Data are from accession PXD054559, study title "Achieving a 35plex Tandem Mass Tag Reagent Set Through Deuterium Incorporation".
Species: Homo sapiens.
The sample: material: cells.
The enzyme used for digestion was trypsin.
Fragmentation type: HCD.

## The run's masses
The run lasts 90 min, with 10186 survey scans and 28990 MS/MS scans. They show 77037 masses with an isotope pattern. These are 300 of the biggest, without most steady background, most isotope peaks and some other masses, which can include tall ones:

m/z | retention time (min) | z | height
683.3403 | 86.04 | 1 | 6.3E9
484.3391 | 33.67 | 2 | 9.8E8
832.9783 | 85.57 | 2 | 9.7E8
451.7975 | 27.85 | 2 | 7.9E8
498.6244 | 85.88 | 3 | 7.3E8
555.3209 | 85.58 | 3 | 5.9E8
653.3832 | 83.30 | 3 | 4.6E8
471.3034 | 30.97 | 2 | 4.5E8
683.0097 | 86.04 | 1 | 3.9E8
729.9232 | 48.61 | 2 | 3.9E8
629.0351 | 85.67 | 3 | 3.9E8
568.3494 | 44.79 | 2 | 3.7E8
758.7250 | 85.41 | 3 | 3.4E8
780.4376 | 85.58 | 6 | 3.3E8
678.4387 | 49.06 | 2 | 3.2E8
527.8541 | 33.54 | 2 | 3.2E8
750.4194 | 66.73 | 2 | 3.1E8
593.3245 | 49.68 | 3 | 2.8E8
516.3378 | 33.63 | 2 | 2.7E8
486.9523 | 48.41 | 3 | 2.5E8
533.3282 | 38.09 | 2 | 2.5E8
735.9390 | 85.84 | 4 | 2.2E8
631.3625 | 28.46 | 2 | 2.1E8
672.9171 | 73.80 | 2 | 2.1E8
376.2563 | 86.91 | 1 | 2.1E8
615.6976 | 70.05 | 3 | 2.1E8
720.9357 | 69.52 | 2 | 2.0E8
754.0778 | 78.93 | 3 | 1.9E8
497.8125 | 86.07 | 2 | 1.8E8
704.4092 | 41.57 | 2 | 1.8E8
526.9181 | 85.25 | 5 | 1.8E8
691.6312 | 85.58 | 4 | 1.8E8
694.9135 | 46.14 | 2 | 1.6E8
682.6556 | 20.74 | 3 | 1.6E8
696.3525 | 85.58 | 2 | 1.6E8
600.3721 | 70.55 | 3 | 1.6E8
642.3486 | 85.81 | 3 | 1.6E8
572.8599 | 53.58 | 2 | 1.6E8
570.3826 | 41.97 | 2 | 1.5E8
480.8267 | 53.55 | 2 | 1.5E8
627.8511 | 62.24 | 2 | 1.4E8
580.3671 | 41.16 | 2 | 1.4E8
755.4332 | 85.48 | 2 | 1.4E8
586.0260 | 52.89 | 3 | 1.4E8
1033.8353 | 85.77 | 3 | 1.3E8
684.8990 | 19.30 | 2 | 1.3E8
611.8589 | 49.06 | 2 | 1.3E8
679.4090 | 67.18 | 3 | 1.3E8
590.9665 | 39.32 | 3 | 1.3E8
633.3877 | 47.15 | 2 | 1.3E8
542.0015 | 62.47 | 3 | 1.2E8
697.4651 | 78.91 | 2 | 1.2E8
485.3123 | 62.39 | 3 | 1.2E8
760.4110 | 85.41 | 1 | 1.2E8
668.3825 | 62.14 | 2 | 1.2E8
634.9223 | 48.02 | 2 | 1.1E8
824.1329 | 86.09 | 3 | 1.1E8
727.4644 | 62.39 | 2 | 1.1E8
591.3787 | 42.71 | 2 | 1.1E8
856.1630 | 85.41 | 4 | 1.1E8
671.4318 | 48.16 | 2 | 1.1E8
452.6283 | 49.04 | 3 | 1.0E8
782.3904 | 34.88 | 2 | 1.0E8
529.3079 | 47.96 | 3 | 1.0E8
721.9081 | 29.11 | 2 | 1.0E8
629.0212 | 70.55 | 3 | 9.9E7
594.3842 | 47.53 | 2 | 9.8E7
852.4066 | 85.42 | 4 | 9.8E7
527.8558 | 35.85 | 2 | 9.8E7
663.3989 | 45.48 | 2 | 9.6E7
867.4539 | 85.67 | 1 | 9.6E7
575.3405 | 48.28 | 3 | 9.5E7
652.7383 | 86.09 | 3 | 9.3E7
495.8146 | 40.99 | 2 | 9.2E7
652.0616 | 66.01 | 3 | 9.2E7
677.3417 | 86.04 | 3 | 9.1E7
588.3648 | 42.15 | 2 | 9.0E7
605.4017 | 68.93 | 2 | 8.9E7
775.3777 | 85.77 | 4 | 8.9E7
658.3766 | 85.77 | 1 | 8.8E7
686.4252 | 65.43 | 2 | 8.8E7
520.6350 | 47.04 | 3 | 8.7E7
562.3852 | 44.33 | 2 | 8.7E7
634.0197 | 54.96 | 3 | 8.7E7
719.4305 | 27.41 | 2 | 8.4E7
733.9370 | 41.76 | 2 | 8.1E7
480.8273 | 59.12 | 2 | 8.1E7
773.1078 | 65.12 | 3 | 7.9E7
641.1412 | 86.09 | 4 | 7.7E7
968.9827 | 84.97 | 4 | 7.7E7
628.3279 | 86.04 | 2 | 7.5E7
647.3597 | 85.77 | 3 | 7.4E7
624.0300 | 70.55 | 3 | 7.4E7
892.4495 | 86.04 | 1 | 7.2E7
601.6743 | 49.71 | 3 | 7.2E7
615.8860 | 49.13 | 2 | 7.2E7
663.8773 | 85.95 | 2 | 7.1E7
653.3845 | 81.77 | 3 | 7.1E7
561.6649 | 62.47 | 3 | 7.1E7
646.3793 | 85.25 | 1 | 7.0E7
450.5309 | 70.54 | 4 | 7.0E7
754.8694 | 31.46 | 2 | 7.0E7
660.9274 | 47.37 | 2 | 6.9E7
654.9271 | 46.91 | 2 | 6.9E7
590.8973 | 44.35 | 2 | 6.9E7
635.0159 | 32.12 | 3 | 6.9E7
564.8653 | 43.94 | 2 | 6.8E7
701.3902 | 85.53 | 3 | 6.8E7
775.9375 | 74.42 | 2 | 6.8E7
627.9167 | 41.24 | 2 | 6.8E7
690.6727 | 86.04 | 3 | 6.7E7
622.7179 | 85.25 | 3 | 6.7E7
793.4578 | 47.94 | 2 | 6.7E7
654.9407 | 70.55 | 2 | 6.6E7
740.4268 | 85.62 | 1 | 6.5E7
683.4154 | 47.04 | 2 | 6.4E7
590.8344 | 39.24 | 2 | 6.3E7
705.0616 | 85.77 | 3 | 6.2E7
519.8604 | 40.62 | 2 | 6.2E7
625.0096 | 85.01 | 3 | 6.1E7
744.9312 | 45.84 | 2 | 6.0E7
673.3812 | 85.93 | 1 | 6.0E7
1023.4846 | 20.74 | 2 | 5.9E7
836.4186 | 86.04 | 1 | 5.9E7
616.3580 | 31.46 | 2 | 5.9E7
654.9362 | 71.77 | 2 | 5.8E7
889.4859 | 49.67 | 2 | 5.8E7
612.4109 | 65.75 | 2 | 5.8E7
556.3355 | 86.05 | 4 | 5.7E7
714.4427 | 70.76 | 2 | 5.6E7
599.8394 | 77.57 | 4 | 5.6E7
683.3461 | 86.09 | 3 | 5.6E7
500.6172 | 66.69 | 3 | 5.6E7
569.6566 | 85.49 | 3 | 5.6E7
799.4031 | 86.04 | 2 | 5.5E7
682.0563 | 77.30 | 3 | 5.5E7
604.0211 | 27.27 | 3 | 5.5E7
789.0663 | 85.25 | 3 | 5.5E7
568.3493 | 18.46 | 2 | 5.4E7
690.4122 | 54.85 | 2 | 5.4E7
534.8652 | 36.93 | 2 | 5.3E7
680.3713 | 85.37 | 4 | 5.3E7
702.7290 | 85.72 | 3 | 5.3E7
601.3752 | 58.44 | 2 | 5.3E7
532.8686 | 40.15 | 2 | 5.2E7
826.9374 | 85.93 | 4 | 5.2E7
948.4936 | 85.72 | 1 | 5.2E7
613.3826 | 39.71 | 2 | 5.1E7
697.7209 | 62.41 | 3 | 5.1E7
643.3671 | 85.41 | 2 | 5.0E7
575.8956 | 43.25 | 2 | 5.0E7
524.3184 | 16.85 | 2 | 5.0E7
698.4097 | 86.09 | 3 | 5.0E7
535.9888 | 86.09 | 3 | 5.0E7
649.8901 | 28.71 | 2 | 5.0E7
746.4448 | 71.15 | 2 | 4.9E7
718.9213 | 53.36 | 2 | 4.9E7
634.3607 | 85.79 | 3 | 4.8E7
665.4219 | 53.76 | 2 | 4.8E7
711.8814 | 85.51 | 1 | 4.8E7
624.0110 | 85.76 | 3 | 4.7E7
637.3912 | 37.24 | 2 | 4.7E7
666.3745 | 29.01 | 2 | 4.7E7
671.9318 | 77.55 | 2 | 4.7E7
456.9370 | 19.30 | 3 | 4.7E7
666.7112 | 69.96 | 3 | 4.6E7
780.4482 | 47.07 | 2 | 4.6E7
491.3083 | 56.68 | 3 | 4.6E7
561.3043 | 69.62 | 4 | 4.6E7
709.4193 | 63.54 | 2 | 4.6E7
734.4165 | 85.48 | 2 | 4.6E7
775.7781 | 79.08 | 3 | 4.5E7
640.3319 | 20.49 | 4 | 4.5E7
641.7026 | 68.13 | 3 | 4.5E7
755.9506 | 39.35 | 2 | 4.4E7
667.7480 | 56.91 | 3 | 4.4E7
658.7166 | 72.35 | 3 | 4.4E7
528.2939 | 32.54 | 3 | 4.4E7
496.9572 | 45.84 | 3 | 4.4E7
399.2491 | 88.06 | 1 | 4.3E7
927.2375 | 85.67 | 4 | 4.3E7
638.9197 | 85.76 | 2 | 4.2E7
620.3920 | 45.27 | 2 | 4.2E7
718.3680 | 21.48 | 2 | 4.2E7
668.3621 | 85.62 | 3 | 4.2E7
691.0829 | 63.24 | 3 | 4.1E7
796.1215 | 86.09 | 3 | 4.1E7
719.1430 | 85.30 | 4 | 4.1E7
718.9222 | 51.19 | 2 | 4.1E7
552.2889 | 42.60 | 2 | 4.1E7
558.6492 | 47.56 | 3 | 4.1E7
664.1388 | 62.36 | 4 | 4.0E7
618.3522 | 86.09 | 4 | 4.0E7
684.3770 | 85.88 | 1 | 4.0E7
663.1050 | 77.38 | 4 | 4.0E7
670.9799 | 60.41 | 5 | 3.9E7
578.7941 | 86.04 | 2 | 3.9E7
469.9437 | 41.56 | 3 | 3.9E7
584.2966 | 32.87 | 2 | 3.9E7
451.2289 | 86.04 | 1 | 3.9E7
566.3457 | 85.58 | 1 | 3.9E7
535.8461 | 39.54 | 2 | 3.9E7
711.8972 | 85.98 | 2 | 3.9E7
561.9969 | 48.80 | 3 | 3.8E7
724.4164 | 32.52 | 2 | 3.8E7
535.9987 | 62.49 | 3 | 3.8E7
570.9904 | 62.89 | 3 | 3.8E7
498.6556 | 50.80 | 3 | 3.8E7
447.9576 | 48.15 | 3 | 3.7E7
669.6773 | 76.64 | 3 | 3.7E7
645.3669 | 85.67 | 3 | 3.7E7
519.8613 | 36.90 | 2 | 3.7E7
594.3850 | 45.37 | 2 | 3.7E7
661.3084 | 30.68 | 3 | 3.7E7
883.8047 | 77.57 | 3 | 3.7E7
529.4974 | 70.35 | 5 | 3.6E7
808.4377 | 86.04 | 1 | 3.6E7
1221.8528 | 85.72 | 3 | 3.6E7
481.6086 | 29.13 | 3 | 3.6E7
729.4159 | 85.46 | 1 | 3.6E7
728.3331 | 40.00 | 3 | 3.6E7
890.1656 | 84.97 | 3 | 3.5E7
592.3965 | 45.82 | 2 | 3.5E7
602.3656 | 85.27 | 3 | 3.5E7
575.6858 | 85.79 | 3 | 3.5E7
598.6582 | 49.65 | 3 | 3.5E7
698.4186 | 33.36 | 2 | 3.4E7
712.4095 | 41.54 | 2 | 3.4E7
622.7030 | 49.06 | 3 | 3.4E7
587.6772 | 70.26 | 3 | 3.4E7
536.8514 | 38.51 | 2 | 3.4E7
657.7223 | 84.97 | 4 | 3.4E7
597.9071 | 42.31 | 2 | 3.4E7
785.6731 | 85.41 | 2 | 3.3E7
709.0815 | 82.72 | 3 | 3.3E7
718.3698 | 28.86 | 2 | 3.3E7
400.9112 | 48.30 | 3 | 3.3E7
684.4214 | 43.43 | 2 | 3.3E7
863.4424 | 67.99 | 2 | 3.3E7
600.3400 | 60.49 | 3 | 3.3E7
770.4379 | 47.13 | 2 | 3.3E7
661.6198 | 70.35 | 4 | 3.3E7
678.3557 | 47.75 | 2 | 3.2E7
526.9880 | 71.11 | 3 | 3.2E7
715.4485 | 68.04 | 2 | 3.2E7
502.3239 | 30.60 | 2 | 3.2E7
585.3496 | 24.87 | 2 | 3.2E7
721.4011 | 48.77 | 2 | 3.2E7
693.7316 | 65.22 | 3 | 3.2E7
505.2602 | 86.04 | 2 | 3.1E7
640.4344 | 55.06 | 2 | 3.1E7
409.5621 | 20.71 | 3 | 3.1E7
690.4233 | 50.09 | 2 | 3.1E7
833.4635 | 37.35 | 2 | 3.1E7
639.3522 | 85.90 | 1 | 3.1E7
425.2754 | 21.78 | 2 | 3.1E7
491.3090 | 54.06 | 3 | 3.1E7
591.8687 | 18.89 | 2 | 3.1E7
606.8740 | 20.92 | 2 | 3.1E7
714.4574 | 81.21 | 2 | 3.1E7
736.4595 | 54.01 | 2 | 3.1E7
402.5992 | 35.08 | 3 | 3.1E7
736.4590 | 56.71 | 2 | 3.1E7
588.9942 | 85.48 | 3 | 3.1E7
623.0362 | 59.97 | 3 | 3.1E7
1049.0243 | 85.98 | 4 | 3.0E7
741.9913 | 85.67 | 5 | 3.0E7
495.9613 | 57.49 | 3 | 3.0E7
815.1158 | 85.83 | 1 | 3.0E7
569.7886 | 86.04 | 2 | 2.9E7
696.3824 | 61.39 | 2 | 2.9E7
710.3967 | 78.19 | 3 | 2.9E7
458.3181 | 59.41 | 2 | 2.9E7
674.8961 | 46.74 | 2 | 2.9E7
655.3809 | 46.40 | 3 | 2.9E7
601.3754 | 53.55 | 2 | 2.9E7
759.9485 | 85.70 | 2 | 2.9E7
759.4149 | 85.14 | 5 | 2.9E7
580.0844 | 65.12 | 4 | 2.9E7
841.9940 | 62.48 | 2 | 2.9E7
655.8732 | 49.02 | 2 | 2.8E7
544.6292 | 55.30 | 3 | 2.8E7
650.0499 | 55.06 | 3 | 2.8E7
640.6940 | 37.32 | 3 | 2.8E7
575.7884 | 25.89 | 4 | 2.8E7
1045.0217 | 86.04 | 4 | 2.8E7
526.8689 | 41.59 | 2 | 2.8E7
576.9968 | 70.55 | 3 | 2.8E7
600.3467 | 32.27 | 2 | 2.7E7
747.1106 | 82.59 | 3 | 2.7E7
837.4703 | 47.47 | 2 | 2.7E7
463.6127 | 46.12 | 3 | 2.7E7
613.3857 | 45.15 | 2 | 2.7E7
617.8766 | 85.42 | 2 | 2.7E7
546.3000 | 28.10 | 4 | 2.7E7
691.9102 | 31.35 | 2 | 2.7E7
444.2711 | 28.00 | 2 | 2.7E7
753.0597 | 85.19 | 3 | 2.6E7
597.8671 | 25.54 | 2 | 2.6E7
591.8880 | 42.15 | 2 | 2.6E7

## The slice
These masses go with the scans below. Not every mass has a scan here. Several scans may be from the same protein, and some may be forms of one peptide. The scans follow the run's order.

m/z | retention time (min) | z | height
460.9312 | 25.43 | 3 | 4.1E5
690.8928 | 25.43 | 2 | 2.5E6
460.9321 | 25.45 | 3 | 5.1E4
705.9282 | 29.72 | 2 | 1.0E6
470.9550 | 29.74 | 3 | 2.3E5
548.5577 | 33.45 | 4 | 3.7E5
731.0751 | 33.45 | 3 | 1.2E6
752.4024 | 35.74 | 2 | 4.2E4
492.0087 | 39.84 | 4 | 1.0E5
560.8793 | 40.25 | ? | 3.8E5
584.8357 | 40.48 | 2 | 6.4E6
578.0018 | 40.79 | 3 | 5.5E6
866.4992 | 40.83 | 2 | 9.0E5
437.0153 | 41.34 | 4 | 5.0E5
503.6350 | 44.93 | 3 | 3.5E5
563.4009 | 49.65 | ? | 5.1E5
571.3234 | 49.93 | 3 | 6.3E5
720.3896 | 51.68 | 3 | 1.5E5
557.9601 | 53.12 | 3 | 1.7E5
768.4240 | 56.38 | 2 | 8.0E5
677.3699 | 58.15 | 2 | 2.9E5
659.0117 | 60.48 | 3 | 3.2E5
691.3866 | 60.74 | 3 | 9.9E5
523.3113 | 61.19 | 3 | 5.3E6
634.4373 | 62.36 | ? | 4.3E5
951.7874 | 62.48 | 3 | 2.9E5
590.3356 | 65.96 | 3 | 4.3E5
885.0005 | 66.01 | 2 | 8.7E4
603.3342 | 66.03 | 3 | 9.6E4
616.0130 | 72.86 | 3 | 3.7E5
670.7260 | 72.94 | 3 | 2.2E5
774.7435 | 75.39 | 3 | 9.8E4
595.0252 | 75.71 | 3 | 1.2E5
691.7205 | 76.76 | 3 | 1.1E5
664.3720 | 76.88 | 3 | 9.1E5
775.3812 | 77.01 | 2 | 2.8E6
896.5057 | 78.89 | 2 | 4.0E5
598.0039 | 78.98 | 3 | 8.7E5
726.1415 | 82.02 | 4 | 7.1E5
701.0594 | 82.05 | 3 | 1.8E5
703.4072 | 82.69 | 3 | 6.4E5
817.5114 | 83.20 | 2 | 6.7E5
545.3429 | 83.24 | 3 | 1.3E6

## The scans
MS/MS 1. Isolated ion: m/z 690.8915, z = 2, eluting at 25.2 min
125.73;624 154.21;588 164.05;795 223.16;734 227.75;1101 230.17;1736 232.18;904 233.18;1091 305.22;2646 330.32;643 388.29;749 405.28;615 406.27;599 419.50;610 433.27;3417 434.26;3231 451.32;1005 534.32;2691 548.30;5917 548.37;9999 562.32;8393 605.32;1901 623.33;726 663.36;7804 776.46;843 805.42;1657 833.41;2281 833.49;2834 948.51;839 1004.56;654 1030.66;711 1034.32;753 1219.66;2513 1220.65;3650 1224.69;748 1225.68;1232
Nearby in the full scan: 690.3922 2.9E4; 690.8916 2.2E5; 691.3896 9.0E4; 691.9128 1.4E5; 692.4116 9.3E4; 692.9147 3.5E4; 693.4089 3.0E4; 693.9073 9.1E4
Proposed sequence: [TMTpro]-QDGPMPK[TMTpro], 98%
Matched peaks: 305.22 is whole tag, 405.28 is a1, 433.27 is b1, 451.32 is y1, 548.30 is b2, 548.37 is y2, 605.32 is b3, 776.46 is y4, 805.42 is a5, 833.41 is b5, 833.49 is y5, 948.51 is y6

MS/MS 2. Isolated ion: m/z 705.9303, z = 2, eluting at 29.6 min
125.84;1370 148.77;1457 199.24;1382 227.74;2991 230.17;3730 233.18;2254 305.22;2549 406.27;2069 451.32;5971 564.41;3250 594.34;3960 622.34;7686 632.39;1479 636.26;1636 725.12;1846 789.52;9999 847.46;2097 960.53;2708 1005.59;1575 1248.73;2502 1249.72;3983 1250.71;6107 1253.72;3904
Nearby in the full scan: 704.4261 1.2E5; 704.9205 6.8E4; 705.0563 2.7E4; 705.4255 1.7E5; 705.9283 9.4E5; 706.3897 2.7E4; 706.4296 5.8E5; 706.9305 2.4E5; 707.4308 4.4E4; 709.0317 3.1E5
Proposed sequence: [TMTpro]-TSEPQLK[TMTpro], 90%
Matched peaks: 305.22 is whole tag, 406.27 is b1, 451.32 is y1, 564.41 is y2, 594.34 is a3, 622.34 is b3, 789.52 is y4, 847.46 is b5, 960.53 is b6, 1005.59 is y6

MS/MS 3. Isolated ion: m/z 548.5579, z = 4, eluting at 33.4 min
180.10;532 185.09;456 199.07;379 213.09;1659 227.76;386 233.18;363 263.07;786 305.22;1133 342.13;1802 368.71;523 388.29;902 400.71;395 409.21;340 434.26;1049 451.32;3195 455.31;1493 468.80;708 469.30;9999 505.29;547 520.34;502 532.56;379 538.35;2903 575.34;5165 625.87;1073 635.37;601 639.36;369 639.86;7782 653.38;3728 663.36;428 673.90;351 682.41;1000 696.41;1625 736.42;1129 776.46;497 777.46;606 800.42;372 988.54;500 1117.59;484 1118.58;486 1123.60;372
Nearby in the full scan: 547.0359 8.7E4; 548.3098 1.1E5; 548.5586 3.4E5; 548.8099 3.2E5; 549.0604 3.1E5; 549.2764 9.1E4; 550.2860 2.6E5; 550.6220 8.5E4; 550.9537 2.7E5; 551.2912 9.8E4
Proposed sequence: [TMTpro]-EAK[TMTpro]PDELM[Oxidation]DSK[TMTpro], 90%; [TMTpro]-EAK[TMTpro]PEDLM[Oxidation]DSK[TMTpro], 5%
The fragments do not clearly separate these candidates.
Matched peaks (first sequence): 185.09 is internal PD-CO, 213.09 is internal PD, 263.07 is internal M[Oxidation]D, 305.22 is whole tag, 342.13 is internal PDE, 368.71 is y4-CH4SO^2, 400.71 is y4^2, 434.26 is b1, 451.32 is y1, 469.30 is b3^2, 505.29 is b2, 520.34 is y2-H2O, 532.56 is p-CH4SO^4, 538.35 is y2, 575.34 is b5^2, 635.37 is y3-H2O, 639.86 is b6^2, 653.38 is y3, 696.41 is b7^2, 736.42 is y4-CH4SO, 800.42 is y4

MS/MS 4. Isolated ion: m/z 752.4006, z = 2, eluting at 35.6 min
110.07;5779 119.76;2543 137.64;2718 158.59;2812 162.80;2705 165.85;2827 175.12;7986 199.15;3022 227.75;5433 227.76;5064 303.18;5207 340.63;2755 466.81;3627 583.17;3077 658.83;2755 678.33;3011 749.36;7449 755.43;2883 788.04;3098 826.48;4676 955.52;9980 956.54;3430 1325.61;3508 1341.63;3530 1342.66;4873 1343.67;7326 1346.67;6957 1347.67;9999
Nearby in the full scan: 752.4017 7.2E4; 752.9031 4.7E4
Proposed sequence: [TMTpro]-EDEAPILEQR, 99%
Matched peaks: 175.12 is y1, 303.18 is y2, 678.33 is b3, 749.36 is b4, 755.43 is y6, 826.48 is y7, 955.52 is y8

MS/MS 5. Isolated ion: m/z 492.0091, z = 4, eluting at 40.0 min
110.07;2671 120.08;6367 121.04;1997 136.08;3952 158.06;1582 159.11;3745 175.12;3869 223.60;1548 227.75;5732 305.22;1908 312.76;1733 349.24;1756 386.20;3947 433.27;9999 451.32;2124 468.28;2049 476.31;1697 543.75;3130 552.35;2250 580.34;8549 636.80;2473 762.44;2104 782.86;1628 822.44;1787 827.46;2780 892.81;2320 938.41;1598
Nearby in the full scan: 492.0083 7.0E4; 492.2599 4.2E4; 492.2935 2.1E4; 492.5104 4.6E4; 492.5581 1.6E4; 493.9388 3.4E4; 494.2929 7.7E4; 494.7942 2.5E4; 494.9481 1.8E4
Proposed sequence: [TMTpro]-QFLSVAEDTSDHRR, 99%
Matched peaks: 110.07 is imm. H, 120.08 is imm. F, 175.12 is y1, 305.22 is whole tag, 386.20 is y6^2, 433.27 is b1, 468.28 is y3, 543.75 is y9^2, 552.35 is a2, 580.34 is b2, 636.80 is y11^2, 762.44 is b4-H2O

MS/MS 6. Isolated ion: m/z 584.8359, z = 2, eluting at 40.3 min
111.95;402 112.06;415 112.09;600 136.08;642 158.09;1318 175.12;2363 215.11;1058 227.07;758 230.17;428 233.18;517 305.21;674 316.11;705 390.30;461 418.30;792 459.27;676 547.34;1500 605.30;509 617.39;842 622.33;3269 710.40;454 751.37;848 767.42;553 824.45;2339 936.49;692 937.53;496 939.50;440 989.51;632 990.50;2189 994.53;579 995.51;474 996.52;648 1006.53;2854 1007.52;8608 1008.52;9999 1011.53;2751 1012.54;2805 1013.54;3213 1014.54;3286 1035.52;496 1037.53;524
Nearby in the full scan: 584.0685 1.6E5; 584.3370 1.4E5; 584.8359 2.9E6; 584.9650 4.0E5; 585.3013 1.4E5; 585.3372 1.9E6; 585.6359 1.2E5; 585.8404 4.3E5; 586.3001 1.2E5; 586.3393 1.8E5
Proposed sequence: [TMTpro]-LEYGGLGR, 99%
Matched peaks: 112.09 is imm. R-NH3, 136.08 is imm. Y, 158.09 is y1-NH3, 175.12 is y1, 215.11 is y2-NH3, 305.21 is whole tag, 390.30 is a1, 418.30 is b1, 459.27 is y5, 547.34 is b2, 605.30 is y6-NH3, 622.33 is y6, 710.40 is b3, 751.37 is y7, 767.42 is b4, 824.45 is b5, 937.53 is b6

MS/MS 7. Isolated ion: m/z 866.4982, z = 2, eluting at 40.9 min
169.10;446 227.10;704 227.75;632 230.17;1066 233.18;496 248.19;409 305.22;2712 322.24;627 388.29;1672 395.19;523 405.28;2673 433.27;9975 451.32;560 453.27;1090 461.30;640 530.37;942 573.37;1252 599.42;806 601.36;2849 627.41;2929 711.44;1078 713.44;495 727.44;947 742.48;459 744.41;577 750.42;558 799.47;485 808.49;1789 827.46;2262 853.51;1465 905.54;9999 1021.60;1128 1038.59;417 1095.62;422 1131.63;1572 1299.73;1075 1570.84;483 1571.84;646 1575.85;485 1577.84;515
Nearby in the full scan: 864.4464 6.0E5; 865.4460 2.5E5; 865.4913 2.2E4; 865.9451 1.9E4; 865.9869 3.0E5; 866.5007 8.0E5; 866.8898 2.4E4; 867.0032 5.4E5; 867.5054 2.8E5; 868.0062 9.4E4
Proposed sequence: [TMTpro]-QPAPEPPK[TMTpro]PY, 99%
Matched peaks: 169.10 is internal PA, 227.10 is internal PE, 305.22 is whole tag, 395.19 is internal PAPE, 405.28 is a1, 433.27 is b1, 453.27 is y5^2, 573.37 is a3, 601.36 is b3, 627.41 is internal PPK[TMTpro], 711.44 is y3, 727.44 is b8^2, 799.47 is a5, 808.49 is y4, 827.46 is b5, 853.51 is internal PEPPK[TMTpro], 905.54 is y5, 1131.63 is y7, 1299.73 is y9

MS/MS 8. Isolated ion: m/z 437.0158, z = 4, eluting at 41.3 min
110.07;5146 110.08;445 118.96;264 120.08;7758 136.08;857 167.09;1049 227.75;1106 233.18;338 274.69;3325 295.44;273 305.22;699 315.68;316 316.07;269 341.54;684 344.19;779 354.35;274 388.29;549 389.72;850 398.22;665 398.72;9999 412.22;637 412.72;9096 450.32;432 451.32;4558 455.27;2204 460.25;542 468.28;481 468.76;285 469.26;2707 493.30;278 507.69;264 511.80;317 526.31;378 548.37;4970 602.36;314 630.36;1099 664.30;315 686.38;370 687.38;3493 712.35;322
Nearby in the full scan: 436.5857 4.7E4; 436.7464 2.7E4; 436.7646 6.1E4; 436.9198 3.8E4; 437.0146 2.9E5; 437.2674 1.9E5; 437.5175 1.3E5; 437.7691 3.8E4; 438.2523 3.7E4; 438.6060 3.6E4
Proposed sequence: [TMTpro]-TSHGHLIFPK[TMTpro], 99%
Matched peaks: 110.07 is imm. H, 120.08 is imm. F, 274.69 is y2^2, 305.22 is whole tag, 315.68 is b3^2, 344.19 is b4^2, 412.72 is b5^2, 451.32 is y1, 460.25 is b6-H2O^2, 469.26 is b6^2, 493.30 is b2, 548.37 is y2, 602.36 is a3, 630.36 is b3, 687.38 is b4

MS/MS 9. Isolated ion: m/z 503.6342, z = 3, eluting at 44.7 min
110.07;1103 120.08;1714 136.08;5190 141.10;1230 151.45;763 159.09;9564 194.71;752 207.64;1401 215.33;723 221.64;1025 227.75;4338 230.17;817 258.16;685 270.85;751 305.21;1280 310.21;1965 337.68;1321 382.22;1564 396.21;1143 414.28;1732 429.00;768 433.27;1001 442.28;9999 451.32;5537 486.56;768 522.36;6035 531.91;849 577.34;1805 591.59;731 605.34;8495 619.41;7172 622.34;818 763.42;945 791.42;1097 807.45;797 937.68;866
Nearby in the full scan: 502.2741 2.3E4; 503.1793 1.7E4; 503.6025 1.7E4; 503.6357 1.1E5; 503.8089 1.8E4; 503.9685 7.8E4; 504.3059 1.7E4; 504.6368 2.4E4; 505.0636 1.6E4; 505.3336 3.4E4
Proposed sequence: [TMTpro]-HYWVPAK[TMTpro], 98%
Matched peaks: 110.07 is imm. H, 136.08 is imm. Y, 159.09 is imm. W, 221.64 is b1^2, 305.21 is whole tag, 310.21 is y3^2, 396.21 is b3^2, 414.28 is a1, 442.28 is b1, 451.32 is y1, 522.36 is y2, 577.34 is a2, 605.34 is b2, 619.41 is y3, 763.42 is a3, 791.42 is b3

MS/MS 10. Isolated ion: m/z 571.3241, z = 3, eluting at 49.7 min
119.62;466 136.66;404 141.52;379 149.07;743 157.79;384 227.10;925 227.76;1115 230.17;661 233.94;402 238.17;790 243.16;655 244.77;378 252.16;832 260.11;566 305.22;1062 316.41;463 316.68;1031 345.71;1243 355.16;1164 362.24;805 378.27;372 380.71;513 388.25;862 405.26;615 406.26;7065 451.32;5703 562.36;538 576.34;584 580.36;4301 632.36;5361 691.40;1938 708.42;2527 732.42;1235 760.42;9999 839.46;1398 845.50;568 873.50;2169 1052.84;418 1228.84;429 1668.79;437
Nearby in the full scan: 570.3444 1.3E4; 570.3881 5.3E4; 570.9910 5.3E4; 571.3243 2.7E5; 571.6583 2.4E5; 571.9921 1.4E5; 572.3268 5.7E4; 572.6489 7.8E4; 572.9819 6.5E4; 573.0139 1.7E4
Proposed sequence: [TMTpro]-TPEQIMQEK[TMTpro], 99%
Matched peaks: 227.10 is internal PE, 260.11 is internal MQ, 305.22 is whole tag, 345.71 is y3-H2O^2, 355.16 is internal PEQ, 378.27 is a1, 406.26 is b1, 451.32 is y1, 562.36 is y2-H2O, 580.36 is y2, 632.36 is b3, 691.40 is y3-NH3, 708.42 is y3, 732.42 is a4, 760.42 is b4, 839.46 is y4, 845.50 is a5, 873.50 is b5

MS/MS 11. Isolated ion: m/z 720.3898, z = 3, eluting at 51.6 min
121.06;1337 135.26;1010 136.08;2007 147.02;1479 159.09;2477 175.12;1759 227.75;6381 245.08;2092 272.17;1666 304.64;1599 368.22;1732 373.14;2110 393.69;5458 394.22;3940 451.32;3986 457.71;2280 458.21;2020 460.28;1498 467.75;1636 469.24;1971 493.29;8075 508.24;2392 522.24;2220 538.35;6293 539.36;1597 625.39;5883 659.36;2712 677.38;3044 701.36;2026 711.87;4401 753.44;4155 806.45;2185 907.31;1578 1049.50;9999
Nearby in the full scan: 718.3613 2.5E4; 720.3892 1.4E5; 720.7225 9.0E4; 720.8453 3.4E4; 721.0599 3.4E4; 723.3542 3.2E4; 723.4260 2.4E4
Proposed sequence: [TMTpro]-TSPSQEDLLMQSSK[TMTpro], 99%
Matched peaks: 245.08 is internal ED, 368.22 is y4-H2O^2, 373.14 is internal QED, 451.32 is y1, 493.29 is b2, 538.35 is y2, 625.39 is y3, 659.36 is b4-H2O, 677.38 is b4, 753.44 is y4, 1049.50 is b7

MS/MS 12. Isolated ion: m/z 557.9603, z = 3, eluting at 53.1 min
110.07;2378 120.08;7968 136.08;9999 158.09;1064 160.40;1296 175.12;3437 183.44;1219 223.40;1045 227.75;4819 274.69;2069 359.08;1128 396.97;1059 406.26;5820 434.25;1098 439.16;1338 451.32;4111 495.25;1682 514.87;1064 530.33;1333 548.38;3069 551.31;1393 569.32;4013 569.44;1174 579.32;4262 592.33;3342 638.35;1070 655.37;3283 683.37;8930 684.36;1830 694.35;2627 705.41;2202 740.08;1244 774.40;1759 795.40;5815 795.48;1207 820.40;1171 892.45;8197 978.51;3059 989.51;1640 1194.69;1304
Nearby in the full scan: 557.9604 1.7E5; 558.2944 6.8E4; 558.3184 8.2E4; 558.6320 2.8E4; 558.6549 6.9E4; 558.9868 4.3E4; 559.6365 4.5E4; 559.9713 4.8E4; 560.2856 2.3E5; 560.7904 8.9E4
Proposed sequence: [TMTpro]-TYNPPTDFSGLR, 99%
Matched peaks: 120.08 is imm. F, 136.08 is imm. Y, 158.09 is y1-NH3, 175.12 is y1, 406.26 is b1, 495.25 is y9^2, 551.31 is b2-H2O, 569.32 is b2, 579.32 is y5, 655.37 is a3, 683.37 is b3, 694.35 is y6, 795.40 is y7, 892.45 is y8, 978.51 is b6, 989.51 is y9

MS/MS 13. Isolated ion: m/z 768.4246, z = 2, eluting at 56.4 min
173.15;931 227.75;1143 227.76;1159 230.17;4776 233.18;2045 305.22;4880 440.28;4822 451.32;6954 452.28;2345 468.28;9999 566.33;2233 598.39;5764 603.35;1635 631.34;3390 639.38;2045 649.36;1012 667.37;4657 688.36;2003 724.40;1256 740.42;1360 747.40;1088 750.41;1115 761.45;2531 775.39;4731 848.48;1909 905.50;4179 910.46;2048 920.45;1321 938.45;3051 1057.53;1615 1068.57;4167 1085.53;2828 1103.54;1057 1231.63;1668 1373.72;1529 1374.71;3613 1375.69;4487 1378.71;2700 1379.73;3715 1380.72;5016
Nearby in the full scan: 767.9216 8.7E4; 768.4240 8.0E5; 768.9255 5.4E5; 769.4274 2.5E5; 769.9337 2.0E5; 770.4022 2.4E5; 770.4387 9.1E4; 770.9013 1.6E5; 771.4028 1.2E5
Proposed sequence: [TMTpro]-YYGSYFK[TMTpro], 99%
Matched peaks: 305.22 is whole tag, 440.28 is a1, 451.32 is y1, 468.28 is b1, 598.39 is y2, 603.35 is a2, 631.34 is b2, 688.36 is b3, 747.40 is a4, 761.45 is y3, 775.39 is b4, 848.48 is y4, 905.50 is y5, 910.46 is a5, 920.45 is b5-H2O, 938.45 is b5, 1057.53 is a6, 1068.57 is y6, 1085.53 is b6

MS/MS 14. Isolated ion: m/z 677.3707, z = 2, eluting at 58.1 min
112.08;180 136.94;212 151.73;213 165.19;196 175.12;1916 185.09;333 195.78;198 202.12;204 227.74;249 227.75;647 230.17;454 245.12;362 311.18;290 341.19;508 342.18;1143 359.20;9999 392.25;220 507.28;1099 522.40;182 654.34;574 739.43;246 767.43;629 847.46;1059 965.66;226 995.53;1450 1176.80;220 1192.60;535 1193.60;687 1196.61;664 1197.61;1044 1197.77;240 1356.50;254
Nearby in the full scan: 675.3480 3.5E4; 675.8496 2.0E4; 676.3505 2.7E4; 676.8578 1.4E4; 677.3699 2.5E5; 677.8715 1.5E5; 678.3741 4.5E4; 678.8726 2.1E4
Proposed sequence: [TMTpro]-SDFLLDPSR, 99%
Matched peaks: 175.12 is y1, 185.09 is internal PS, 245.12 is y2-NH3, 341.19 is y3-H2O, 342.18 is y3-NH3, 359.20 is y3, 392.25 is b1, 507.28 is b2, 654.34 is b3, 739.43 is a4, 767.43 is b4, 847.46 is y7, 995.53 is b6

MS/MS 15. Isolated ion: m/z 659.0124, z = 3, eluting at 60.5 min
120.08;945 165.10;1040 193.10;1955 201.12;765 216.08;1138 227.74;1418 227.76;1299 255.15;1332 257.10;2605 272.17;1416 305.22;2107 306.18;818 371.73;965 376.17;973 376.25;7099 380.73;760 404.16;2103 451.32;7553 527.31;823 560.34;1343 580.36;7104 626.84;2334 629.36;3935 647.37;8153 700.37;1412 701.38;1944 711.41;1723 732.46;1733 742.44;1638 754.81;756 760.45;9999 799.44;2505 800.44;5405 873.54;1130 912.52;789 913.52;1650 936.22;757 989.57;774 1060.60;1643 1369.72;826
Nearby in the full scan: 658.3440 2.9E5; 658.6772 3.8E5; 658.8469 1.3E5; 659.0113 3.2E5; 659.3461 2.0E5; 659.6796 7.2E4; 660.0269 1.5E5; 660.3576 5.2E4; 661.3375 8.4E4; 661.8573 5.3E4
Proposed sequence: [TMTpro]-APSSLIDDC[Carbamidomethyl]MEK[TMTpro] at M+1, 99%
Matched peaks: 201.12 is internal SL, 305.22 is whole tag, 376.25 is b1, 451.32 is y1, 560.34 is b3, 580.36 is y2, 629.36 is b4-H2O, 647.37 is b4, 711.41 is y3, 732.46 is a5, 742.44 is b5-H2O, 760.45 is b5, 873.54 is b6

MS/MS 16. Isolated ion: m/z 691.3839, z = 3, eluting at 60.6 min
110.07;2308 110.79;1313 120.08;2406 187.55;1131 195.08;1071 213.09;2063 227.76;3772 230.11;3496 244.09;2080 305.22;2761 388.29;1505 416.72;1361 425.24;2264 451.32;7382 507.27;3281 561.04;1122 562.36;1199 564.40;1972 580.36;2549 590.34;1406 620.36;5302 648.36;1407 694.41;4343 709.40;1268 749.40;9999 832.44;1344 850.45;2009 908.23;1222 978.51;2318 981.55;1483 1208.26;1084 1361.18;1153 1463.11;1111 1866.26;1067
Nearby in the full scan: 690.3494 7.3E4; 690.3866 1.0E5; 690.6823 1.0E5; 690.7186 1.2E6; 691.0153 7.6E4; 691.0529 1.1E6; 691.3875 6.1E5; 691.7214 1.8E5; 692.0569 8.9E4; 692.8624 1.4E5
Proposed sequence: [TMTpro]-SDLETQISSLNEK[TMTpro], 99%
Matched peaks: 230.11 is internal TQ, 244.09 is internal NE, 305.22 is whole tag, 451.32 is y1, 507.27 is b2, 562.36 is y2-H2O, 580.36 is y2, 620.36 is b3, 694.41 is y3, 749.40 is b4, 832.44 is b5-H2O, 850.45 is b5, 978.51 is b6, 981.55 is y6

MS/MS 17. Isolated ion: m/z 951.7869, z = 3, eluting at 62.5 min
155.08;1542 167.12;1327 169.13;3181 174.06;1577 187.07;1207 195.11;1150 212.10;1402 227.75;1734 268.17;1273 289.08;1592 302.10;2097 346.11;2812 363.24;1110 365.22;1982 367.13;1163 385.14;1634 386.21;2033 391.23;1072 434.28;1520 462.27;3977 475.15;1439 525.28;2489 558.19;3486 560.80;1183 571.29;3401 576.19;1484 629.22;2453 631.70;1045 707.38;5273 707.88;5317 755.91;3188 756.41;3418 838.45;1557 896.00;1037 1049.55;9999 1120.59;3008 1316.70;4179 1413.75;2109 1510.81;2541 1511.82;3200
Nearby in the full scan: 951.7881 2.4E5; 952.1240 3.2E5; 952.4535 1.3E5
Proposed sequence: [Acetyl]-MDGETAEEQGGPVPPPVAPGGPGLGGAPGGR, 90%
Matched peaks: 155.08 is internal GP, 167.12 is internal PP-CO, 174.06 is b1, 187.07 is internal GE, 195.11 is internal PP, 212.10 is internal GGP, 268.17 is internal PVA, 289.08 is b2, 302.10 is internal DGE, 346.11 is b3, 365.22 is internal PPVA, 386.21 is y4, 391.23 is internal PVPP, 462.27 is internal PPPVA, 475.15 is b4, 525.28 is y13^2, 558.19 is b5-H2O, 560.80 is y14^2, 571.29 is y7, 576.19 is b5, 629.22 is b6-H2O, 707.38 is y17^2, 707.88 is y17^2+i, 755.91 is y18^2, 756.41 is y18^2+i, 838.45 is y10, 1049.55 is y13, 1120.59 is y14, 1316.70 is y16, 1413.75 is y17, 1510.81 is y18, 1511.82 is y18+i

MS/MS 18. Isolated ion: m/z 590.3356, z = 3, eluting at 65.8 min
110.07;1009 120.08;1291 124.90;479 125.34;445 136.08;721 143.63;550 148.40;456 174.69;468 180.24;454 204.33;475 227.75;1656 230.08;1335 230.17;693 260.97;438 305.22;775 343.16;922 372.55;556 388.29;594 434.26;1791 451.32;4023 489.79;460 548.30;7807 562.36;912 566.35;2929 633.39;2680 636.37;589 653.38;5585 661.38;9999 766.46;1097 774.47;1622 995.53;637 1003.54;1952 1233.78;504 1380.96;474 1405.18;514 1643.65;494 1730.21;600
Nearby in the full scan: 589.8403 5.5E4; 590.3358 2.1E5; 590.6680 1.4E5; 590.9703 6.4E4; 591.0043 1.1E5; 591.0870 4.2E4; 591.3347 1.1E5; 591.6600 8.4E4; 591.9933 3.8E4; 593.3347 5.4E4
Proposed sequence: [TMTpro]-ENIINDLSDK[TMTpro], 99%
Matched peaks: 230.08 is internal ND, 305.22 is whole tag, 343.16 is internal IND, 434.26 is b1, 451.32 is y1, 548.30 is b2, 566.35 is y2, 633.39 is a3, 653.38 is y3, 661.38 is b3, 766.46 is y4, 774.47 is b4, 995.53 is y6, 1003.54 is b6

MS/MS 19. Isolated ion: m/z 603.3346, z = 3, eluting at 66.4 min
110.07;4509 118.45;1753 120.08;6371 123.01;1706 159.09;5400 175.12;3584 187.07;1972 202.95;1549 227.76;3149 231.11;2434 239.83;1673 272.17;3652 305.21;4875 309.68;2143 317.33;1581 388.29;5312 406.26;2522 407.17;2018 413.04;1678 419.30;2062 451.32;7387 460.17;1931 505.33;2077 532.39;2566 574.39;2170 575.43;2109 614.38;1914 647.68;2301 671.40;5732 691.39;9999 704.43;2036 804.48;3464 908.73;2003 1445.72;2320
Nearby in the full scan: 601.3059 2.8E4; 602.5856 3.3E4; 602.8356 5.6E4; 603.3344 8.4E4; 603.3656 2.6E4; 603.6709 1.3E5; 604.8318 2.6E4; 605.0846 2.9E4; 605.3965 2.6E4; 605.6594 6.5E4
Proposed sequence: [TMTpro]-TVGEIM[Oxidation]WGYK[TMTpro], 99%
Matched peaks: 159.09 is imm. W, 305.21 is whole tag, 406.26 is b1, 407.17 is internal WGY, 451.32 is y1, 505.33 is b2, 614.38 is y2, 671.40 is y3, 691.39 is b4, 804.48 is b5

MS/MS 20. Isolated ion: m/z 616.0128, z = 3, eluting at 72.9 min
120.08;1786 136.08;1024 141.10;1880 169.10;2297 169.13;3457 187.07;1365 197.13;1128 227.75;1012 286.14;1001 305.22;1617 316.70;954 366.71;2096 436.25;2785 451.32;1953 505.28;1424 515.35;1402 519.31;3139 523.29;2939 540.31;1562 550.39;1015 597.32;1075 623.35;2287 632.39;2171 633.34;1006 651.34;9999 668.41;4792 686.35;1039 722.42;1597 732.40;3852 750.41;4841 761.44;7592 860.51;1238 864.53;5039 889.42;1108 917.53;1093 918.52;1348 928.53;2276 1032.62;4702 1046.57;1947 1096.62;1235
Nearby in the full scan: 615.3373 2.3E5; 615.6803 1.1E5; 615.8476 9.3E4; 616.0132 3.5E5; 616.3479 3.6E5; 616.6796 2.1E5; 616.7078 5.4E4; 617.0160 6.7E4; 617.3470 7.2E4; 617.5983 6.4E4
Proposed sequence: [TMTpro]-MSQVPAPVPLM[Oxidation]SLR, 90%
Matched peaks: 305.22 is whole tag, 366.71 is y6^2, 436.25 is b1, 505.28 is b2-H2O, 523.29 is b2, 623.35 is a3, 633.34 is b3-H2O, 651.34 is b3, 668.41 is y6-CH4SO, 722.42 is a4, 732.40 is y6, 750.41 is b4, 864.53 is y8-CH4SO, 928.53 is y8, 1032.62 is y10-CH4SO, 1096.62 is y10

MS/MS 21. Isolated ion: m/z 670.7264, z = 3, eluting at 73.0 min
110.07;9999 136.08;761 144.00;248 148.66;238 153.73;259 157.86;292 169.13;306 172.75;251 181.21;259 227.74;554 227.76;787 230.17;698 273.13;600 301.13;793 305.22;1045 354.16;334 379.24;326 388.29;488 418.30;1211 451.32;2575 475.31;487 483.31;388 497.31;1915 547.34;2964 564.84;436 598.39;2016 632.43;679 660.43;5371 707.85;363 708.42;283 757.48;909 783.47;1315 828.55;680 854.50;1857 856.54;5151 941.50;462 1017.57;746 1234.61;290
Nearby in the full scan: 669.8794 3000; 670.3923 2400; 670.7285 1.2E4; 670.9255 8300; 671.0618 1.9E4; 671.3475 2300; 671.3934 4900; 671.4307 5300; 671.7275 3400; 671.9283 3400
Proposed sequence: [TMTpro]-IEIPVHYAGQFK[TMTpro], 99%
Matched peaks: 110.07 is imm. H, 136.08 is imm. Y, 273.13 is internal HY-CO, 301.13 is internal HY, 305.22 is whole tag, 418.30 is b1, 451.32 is y1, 497.31 is b6^2, 547.34 is b2, 598.39 is y2, 632.43 is a3, 660.43 is b3, 757.48 is b4, 783.47 is y4, 828.55 is a5, 854.50 is y5, 856.54 is b5, 1017.57 is y6

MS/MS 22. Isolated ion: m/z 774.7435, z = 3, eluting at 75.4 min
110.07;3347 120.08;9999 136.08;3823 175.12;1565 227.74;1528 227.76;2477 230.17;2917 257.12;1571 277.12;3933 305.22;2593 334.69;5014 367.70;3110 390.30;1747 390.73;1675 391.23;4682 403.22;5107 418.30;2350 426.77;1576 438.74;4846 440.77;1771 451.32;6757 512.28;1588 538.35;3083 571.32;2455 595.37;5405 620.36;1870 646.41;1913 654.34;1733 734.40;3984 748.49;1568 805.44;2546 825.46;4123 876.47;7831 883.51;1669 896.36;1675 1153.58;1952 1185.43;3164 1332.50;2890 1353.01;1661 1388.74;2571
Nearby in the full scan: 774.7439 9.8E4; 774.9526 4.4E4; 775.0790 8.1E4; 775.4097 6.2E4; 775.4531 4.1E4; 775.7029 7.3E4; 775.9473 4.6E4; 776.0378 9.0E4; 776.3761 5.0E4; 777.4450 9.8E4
Proposed sequence: [TMTpro]-ESVNAAFEMTLTEGSK[TMTpro], 99%
Matched peaks: 120.08 is imm. F, 257.12 is internal NAA, 305.22 is whole tag, 451.32 is y1, 538.35 is y2, 595.37 is y3, 620.36 is b3, 734.40 is b4, 805.44 is b5, 825.46 is y5, 876.47 is b6

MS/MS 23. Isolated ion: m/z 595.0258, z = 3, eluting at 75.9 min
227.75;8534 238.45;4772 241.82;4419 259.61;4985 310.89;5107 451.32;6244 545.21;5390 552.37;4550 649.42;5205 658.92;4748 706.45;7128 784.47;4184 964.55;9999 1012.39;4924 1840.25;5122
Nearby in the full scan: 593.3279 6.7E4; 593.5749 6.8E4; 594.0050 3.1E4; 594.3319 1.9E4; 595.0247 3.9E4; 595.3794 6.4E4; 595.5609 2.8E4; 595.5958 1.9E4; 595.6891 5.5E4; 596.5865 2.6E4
Proposed sequence: [TMTpro]-FVQGLDIGPTK[TMTpro], 99%
Matched peaks: 451.32 is y1, 552.37 is y2, 649.42 is y3, 706.45 is y4, 964.55 is b6

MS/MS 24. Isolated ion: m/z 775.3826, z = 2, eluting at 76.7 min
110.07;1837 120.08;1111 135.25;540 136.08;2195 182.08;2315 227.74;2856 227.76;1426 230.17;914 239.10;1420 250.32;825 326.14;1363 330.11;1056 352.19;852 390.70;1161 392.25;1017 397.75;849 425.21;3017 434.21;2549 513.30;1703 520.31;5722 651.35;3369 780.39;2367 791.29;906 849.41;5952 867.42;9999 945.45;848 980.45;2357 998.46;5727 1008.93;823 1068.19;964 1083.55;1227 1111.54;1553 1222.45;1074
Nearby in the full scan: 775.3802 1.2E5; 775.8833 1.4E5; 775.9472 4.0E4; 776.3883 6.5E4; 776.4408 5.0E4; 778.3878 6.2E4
Proposed sequence: [TMTpro]-SQMESMLISGY, 99%
Matched peaks: 136.08 is imm. Y, 182.08 is y1, 239.10 is y2, 326.14 is y3, 392.25 is b1, 520.31 is b2, 651.35 is b3, 780.39 is b4, 849.41 is b5-H2O, 867.42 is b5, 980.45 is b6-H2O, 998.46 is b6, 1083.55 is a7, 1111.54 is b7

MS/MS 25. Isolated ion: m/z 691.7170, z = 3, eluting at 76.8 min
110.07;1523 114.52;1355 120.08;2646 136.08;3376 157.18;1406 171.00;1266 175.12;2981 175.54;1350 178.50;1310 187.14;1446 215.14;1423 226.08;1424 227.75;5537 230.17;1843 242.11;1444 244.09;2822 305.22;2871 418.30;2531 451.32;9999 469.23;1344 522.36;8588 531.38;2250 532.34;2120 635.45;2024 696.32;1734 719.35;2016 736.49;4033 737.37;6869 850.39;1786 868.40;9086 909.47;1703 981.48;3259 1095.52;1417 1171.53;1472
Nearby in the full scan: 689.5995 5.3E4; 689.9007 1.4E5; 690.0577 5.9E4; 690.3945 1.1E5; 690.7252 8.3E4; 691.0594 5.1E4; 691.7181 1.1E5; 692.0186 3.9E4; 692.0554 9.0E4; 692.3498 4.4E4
Proposed sequence: [TMTpro]-DESTMINEITLAK[TMTpro], 99%
Matched peaks: 187.14 is internal IT-CO, 215.14 is internal IT, 226.08 is internal NE-H2O, 244.09 is internal NE, 305.22 is whole tag, 451.32 is y1, 522.36 is y2, 635.45 is y3, 719.35 is b4-H2O, 736.49 is y4, 737.37 is b4, 850.39 is b5-H2O, 868.40 is b5, 981.48 is b6, 1095.52 is b7

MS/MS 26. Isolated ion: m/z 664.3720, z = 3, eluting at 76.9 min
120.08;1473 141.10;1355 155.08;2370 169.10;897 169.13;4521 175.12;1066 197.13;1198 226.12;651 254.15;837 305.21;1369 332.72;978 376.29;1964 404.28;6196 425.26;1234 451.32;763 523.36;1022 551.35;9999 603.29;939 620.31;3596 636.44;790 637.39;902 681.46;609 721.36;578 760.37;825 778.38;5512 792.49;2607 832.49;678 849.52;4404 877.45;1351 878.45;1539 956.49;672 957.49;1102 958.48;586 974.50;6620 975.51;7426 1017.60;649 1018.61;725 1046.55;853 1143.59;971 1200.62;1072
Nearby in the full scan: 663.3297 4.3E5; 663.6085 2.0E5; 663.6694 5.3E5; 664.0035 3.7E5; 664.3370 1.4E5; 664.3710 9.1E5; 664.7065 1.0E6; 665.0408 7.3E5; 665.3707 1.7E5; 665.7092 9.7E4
Proposed sequence: [TMTpro]-VFLQGPAPVGTPSFNR, 99%
Matched peaks: 120.08 is imm. F, 141.10 is internal PA-CO, 155.08 is internal GP, 169.10 is internal PA, 169.13 is internal PV-CO, 175.12 is y1, 197.13 is internal PV, 226.12 is internal GPA, 254.15 is internal PVG, 305.21 is whole tag, 376.29 is a1, 404.28 is b1, 523.36 is a2, 551.35 is b2, 603.29 is y5-NH3, 620.31 is y5, 636.44 is a3, 721.36 is y6, 760.37 is y7-H2O, 778.38 is y7, 792.49 is b4, 832.49 is b5-NH3, 849.52 is b5, 877.45 is y8, 956.49 is y9-H2O, 974.50 is y9, 975.51 is y9+i, 1017.60 is b7, 1018.61 is b7+i

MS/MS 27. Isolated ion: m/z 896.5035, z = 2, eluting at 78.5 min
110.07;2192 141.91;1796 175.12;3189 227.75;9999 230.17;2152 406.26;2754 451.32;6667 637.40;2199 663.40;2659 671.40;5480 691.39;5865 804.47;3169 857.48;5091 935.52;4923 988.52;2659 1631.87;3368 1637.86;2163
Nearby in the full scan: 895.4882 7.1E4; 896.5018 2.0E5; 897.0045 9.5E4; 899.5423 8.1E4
Against scan 19, this peptide measures about 15.99 Da lighter. The peaks in common include scan 19's b1, b4, b5, y1 and y3.
Proposed sequence: [TMTpro]-TVGEIMWGYK[TMTpro], 99%
Matched peaks: 406.26 is b1, 451.32 is y1, 663.40 is a4, 671.40 is y3, 691.39 is b4, 804.47 is b5, 857.48 is y4, 935.52 is b6, 988.52 is y5

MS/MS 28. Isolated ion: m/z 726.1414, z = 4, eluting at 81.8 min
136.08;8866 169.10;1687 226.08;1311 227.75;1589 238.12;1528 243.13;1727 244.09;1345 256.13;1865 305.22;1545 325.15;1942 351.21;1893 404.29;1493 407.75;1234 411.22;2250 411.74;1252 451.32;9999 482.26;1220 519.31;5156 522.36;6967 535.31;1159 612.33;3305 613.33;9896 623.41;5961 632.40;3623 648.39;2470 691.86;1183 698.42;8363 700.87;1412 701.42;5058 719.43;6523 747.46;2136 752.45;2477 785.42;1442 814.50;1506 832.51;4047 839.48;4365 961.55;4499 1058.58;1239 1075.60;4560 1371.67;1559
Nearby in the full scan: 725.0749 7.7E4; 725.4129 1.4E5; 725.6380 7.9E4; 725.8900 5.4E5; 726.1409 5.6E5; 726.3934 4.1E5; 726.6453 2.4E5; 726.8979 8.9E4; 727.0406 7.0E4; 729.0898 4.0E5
Proposed sequence: [TMTpro]-VDISLENPGTSPALEAYSETAK[TMTpro] at M+1, 99%
Matched peaks: 136.08 is imm. Y, 169.10 is internal PA, 226.08 is internal EN-H2O, 238.12 is internal PGT-H2O, 243.13 is internal LE, 244.09 is internal EN, 256.13 is internal PGT, 305.22 is whole tag, 404.29 is b1, 411.22 is internal PALE, 451.32 is y1, 482.26 is internal PALEA, 519.31 is b2, 522.36 is y2, 623.41 is y3, 632.40 is b3, 701.42 is b4-H2O, 719.43 is b4, 752.45 is y4, 814.50 is b5-H2O, 832.51 is b5, 839.48 is y5, 961.55 is b6, 1058.58 is b7-NH3, 1075.60 is b7

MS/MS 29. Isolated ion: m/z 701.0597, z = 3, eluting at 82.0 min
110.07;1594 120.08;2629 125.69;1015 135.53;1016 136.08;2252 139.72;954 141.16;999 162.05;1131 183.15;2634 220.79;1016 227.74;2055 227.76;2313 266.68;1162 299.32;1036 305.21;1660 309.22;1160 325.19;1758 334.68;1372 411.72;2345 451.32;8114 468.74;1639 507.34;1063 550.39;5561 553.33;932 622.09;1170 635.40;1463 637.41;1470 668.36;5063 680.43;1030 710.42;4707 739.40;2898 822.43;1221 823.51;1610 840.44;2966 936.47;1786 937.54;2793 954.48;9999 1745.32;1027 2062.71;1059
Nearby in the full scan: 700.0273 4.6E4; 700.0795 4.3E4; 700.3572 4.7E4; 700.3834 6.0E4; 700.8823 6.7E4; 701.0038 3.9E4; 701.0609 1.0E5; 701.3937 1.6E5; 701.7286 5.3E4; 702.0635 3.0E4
Proposed sequence: [TMTpro]-TFDATNPLNLC[Carbamidomethyl]VK[TMTpro], 99%
Matched peaks: 120.08 is imm. F, 305.21 is whole tag, 325.19 is internal NPL, 451.32 is y1, 550.39 is y2, 553.33 is b2, 668.36 is b3, 710.42 is y3, 739.40 is b4, 822.43 is b5-H2O, 823.51 is y4, 840.44 is b5, 936.47 is b6-H2O, 937.54 is y5, 954.48 is b6

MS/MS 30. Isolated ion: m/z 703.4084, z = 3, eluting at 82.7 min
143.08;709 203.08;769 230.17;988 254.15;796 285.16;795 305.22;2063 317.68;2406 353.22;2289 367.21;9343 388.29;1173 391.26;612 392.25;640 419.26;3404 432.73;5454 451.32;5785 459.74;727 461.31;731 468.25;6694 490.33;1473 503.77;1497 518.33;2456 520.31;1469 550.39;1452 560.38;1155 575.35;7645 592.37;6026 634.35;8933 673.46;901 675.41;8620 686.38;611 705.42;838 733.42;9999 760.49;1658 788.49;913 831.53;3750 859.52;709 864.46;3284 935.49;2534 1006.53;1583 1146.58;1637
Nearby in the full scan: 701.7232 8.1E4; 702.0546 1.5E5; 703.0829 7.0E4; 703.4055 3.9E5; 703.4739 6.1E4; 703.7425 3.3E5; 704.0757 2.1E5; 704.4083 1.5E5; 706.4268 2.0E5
Proposed sequence: [TMTpro]-SQNVMAAASIAN[Ammonia-loss]IVK[TMTpro], 75%; something unlisted, 25%
Matched peaks: 305.22 is whole tag, 392.25 is b1, 451.32 is y1, 520.31 is b2, 550.39 is y2, 634.35 is b3, 705.42 is a4, 733.42 is b4, 760.49 is y4, 831.53 is y5, 864.46 is b5, 935.49 is b6, 1006.53 is b7, 1146.58 is b9-H2O

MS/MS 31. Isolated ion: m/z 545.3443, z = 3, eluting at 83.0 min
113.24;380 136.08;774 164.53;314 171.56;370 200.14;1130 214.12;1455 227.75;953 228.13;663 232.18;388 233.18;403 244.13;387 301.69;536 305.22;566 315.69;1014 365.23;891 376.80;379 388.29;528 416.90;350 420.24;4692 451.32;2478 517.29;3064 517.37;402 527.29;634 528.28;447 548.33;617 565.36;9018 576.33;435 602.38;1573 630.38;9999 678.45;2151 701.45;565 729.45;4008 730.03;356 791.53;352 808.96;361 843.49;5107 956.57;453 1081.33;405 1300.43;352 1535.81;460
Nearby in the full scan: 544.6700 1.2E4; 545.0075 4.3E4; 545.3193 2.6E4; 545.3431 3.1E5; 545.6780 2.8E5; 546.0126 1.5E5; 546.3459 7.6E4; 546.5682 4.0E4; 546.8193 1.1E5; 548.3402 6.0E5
Proposed sequence: [TMTpro]-DPLVNLINK[TMTpro], 99%
Matched peaks: 200.14 is internal NL-CO, 214.12 is internal VN, 228.13 is internal NL, 305.22 is whole tag, 420.24 is b1, 451.32 is y1, 517.29 is b2, 548.33 is y2-NH3, 565.36 is y2, 602.38 is a3, 630.38 is b3, 678.45 is y3, 701.45 is a4, 729.45 is b4, 791.53 is y4, 843.49 is b5, 956.57 is b6

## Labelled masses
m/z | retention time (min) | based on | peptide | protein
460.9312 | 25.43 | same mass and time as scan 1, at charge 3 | [TMTpro]-QDGPMPK[TMTpro] | VAPA
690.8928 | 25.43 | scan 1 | [TMTpro]-QDGPMPK[TMTpro] | VAPA
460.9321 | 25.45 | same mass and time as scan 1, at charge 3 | [TMTpro]-QDGPMPK[TMTpro] | VAPA
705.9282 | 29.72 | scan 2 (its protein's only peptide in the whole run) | [TMTpro]-TSEPQLK[TMTpro] | C11orf98 (rests on one peptide)
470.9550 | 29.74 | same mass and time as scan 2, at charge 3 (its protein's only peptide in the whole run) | [TMTpro]-TSEPQLK[TMTpro] | C11orf98 (rests on one peptide)
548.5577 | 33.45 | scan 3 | [TMTpro]-EAK[TMTpro]PDELM[Oxidation]DSK[TMTpro] | VAPA
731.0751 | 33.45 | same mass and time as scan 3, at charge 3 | [TMTpro]-EAK[TMTpro]PDELM[Oxidation]DSK[TMTpro] | VAPA
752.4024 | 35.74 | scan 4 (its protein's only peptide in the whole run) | [TMTpro]-EDEAPILEQR | ZMYM3 (rests on one peptide)
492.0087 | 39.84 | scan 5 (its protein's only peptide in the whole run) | [TMTpro]-QFLSVAEDTSDHRR | HEATR6 (rests on one peptide)
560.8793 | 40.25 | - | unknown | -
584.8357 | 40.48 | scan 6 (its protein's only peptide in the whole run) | [TMTpro]-LEYGGLGR | CMBL (rests on one peptide)
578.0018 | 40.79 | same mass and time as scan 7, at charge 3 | [TMTpro]-QPAPEPPK[TMTpro]PY | SRRM2
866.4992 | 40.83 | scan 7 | [TMTpro]-QPAPEPPK[TMTpro]PY | SRRM2
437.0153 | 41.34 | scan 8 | [TMTpro]-TSHGHLIFPK[TMTpro] | ITGA2
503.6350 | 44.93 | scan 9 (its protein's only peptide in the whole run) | [TMTpro]-HYWVPAK[TMTpro] | ACOT8 (rests on one peptide)
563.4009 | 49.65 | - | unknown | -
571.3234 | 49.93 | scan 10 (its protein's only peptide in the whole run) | [TMTpro]-TPEQIMQEK[TMTpro] | CENPH (rests on one peptide)
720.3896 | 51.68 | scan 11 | [TMTpro]-TSPSQEDLLMQSSK[TMTpro] | PRR14L
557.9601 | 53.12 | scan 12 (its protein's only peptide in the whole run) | [TMTpro]-TYNPPTDFSGLR | ZFYVE1 (rests on one peptide)
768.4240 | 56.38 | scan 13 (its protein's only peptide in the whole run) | [TMTpro]-YYGSYFK[TMTpro] | STK4 (or a close relative) (rests on one peptide)
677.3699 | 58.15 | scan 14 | [TMTpro]-SDFLLDPSR | GAREM1
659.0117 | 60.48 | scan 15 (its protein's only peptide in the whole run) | [TMTpro]-APSSLIDDC[Carbamidomethyl]MEK[TMTpro] at M+1 | TBC1D4 (rests on one peptide)
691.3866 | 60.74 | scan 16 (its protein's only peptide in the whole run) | [TMTpro]-SDLETQISSLNEK[TMTpro] | UACA (rests on one peptide)
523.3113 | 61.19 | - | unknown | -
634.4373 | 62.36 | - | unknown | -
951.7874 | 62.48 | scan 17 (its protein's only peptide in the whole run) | [Acetyl]-MDGETAEEQGGPVPPPVAPGGPGLGGAPGGR | MAPKAPK3 (rests on one peptide)
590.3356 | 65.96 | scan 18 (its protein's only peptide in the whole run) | [TMTpro]-ENIINDLSDK[TMTpro] | RB1CC1 (rests on one peptide)
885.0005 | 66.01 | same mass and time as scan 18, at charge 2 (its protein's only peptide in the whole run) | [TMTpro]-ENIINDLSDK[TMTpro] | RB1CC1 (rests on one peptide)
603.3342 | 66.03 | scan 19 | [TMTpro]-TVGEIM[Oxidation]WGYK[TMTpro] | SCARB1
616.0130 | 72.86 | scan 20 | [TMTpro]-MSQVPAPVPLM[Oxidation]SLR | SRRM2
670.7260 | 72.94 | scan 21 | [TMTpro]-IEIPVHYAGQFK[TMTpro] | GAREM1
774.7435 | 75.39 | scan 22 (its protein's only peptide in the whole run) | [TMTpro]-ESVNAAFEMTLTEGSK[TMTpro] | ECHS1 (rests on one peptide)
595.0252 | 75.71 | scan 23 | [TMTpro]-FVQGLDIGPTK[TMTpro] | ITGA2
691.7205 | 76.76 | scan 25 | [TMTpro]-DESTMINEITLAK[TMTpro] | PRR14L
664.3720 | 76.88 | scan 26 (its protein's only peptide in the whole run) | [TMTpro]-VFLQGPAPVGTPSFNR | ANKHD1 (rests on one peptide)
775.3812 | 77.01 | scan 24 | [TMTpro]-SQMESMLISGY | TCP1
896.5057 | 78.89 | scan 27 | [TMTpro]-TVGEIMWGYK[TMTpro] | SCARB1
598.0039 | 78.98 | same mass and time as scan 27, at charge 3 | [TMTpro]-TVGEIMWGYK[TMTpro] | SCARB1
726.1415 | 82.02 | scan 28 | [TMTpro]-VDISLENPGTSPALEAYSETAK[TMTpro] at M+1 | ITGA2
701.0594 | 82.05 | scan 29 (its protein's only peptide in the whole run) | [TMTpro]-TFDATNPLNLC[Carbamidomethyl]VK[TMTpro] | NEK9 (rests on one peptide)
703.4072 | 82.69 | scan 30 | [TMTpro]-SQNVMAAASIAN[Ammonia-loss]IVK[TMTpro] (uncertain) | TCP1, if the peptide is right
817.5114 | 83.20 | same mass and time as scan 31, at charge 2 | [TMTpro]-DPLVNLINK[TMTpro] | SCARB1
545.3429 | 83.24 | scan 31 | [TMTpro]-DPLVNLINK[TMTpro] | SCARB1

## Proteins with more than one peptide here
- Scans 1 and 3: 2 peptides of Vesicle-associated membrane protein-associated protein A (VAPA, Q9P0L0). These scans cover residues 115-125 and 155-161 of its 249 residues.
- Scans 7 and 20: 2 peptides of Serine/arginine repetitive matrix protein 2 (SRRM2, Q9UQ35). These scans cover residues 162-171 and 2208-2221 of its 2752 residues.
- Scans 8, 23 and 28: 3 peptides of Integrin alpha-2 (ITGA2, P17301). These scans cover residues 198-208, 412-421 and 758-779 of its 1181 residues.
- Scans 11 and 25: 2 peptides of Protein PRR14L (PRR14L, Q5THK1). These scans cover residues 154-167 and 1439-1451 of its 2151 residues.
- Scans 14 and 21: 2 peptides of GRB2-associated and regulator of MAPK protein 1 (GAREM1, Q9H706). These scans cover residues 80-91 and 640-648 of its 876 residues.
- Scans 19, 27 and 31: 2 peptides of Scavenger receptor class B member 1 (SCARB1, Q8WTV0). These scans cover residues 175-193 of its 552 residues.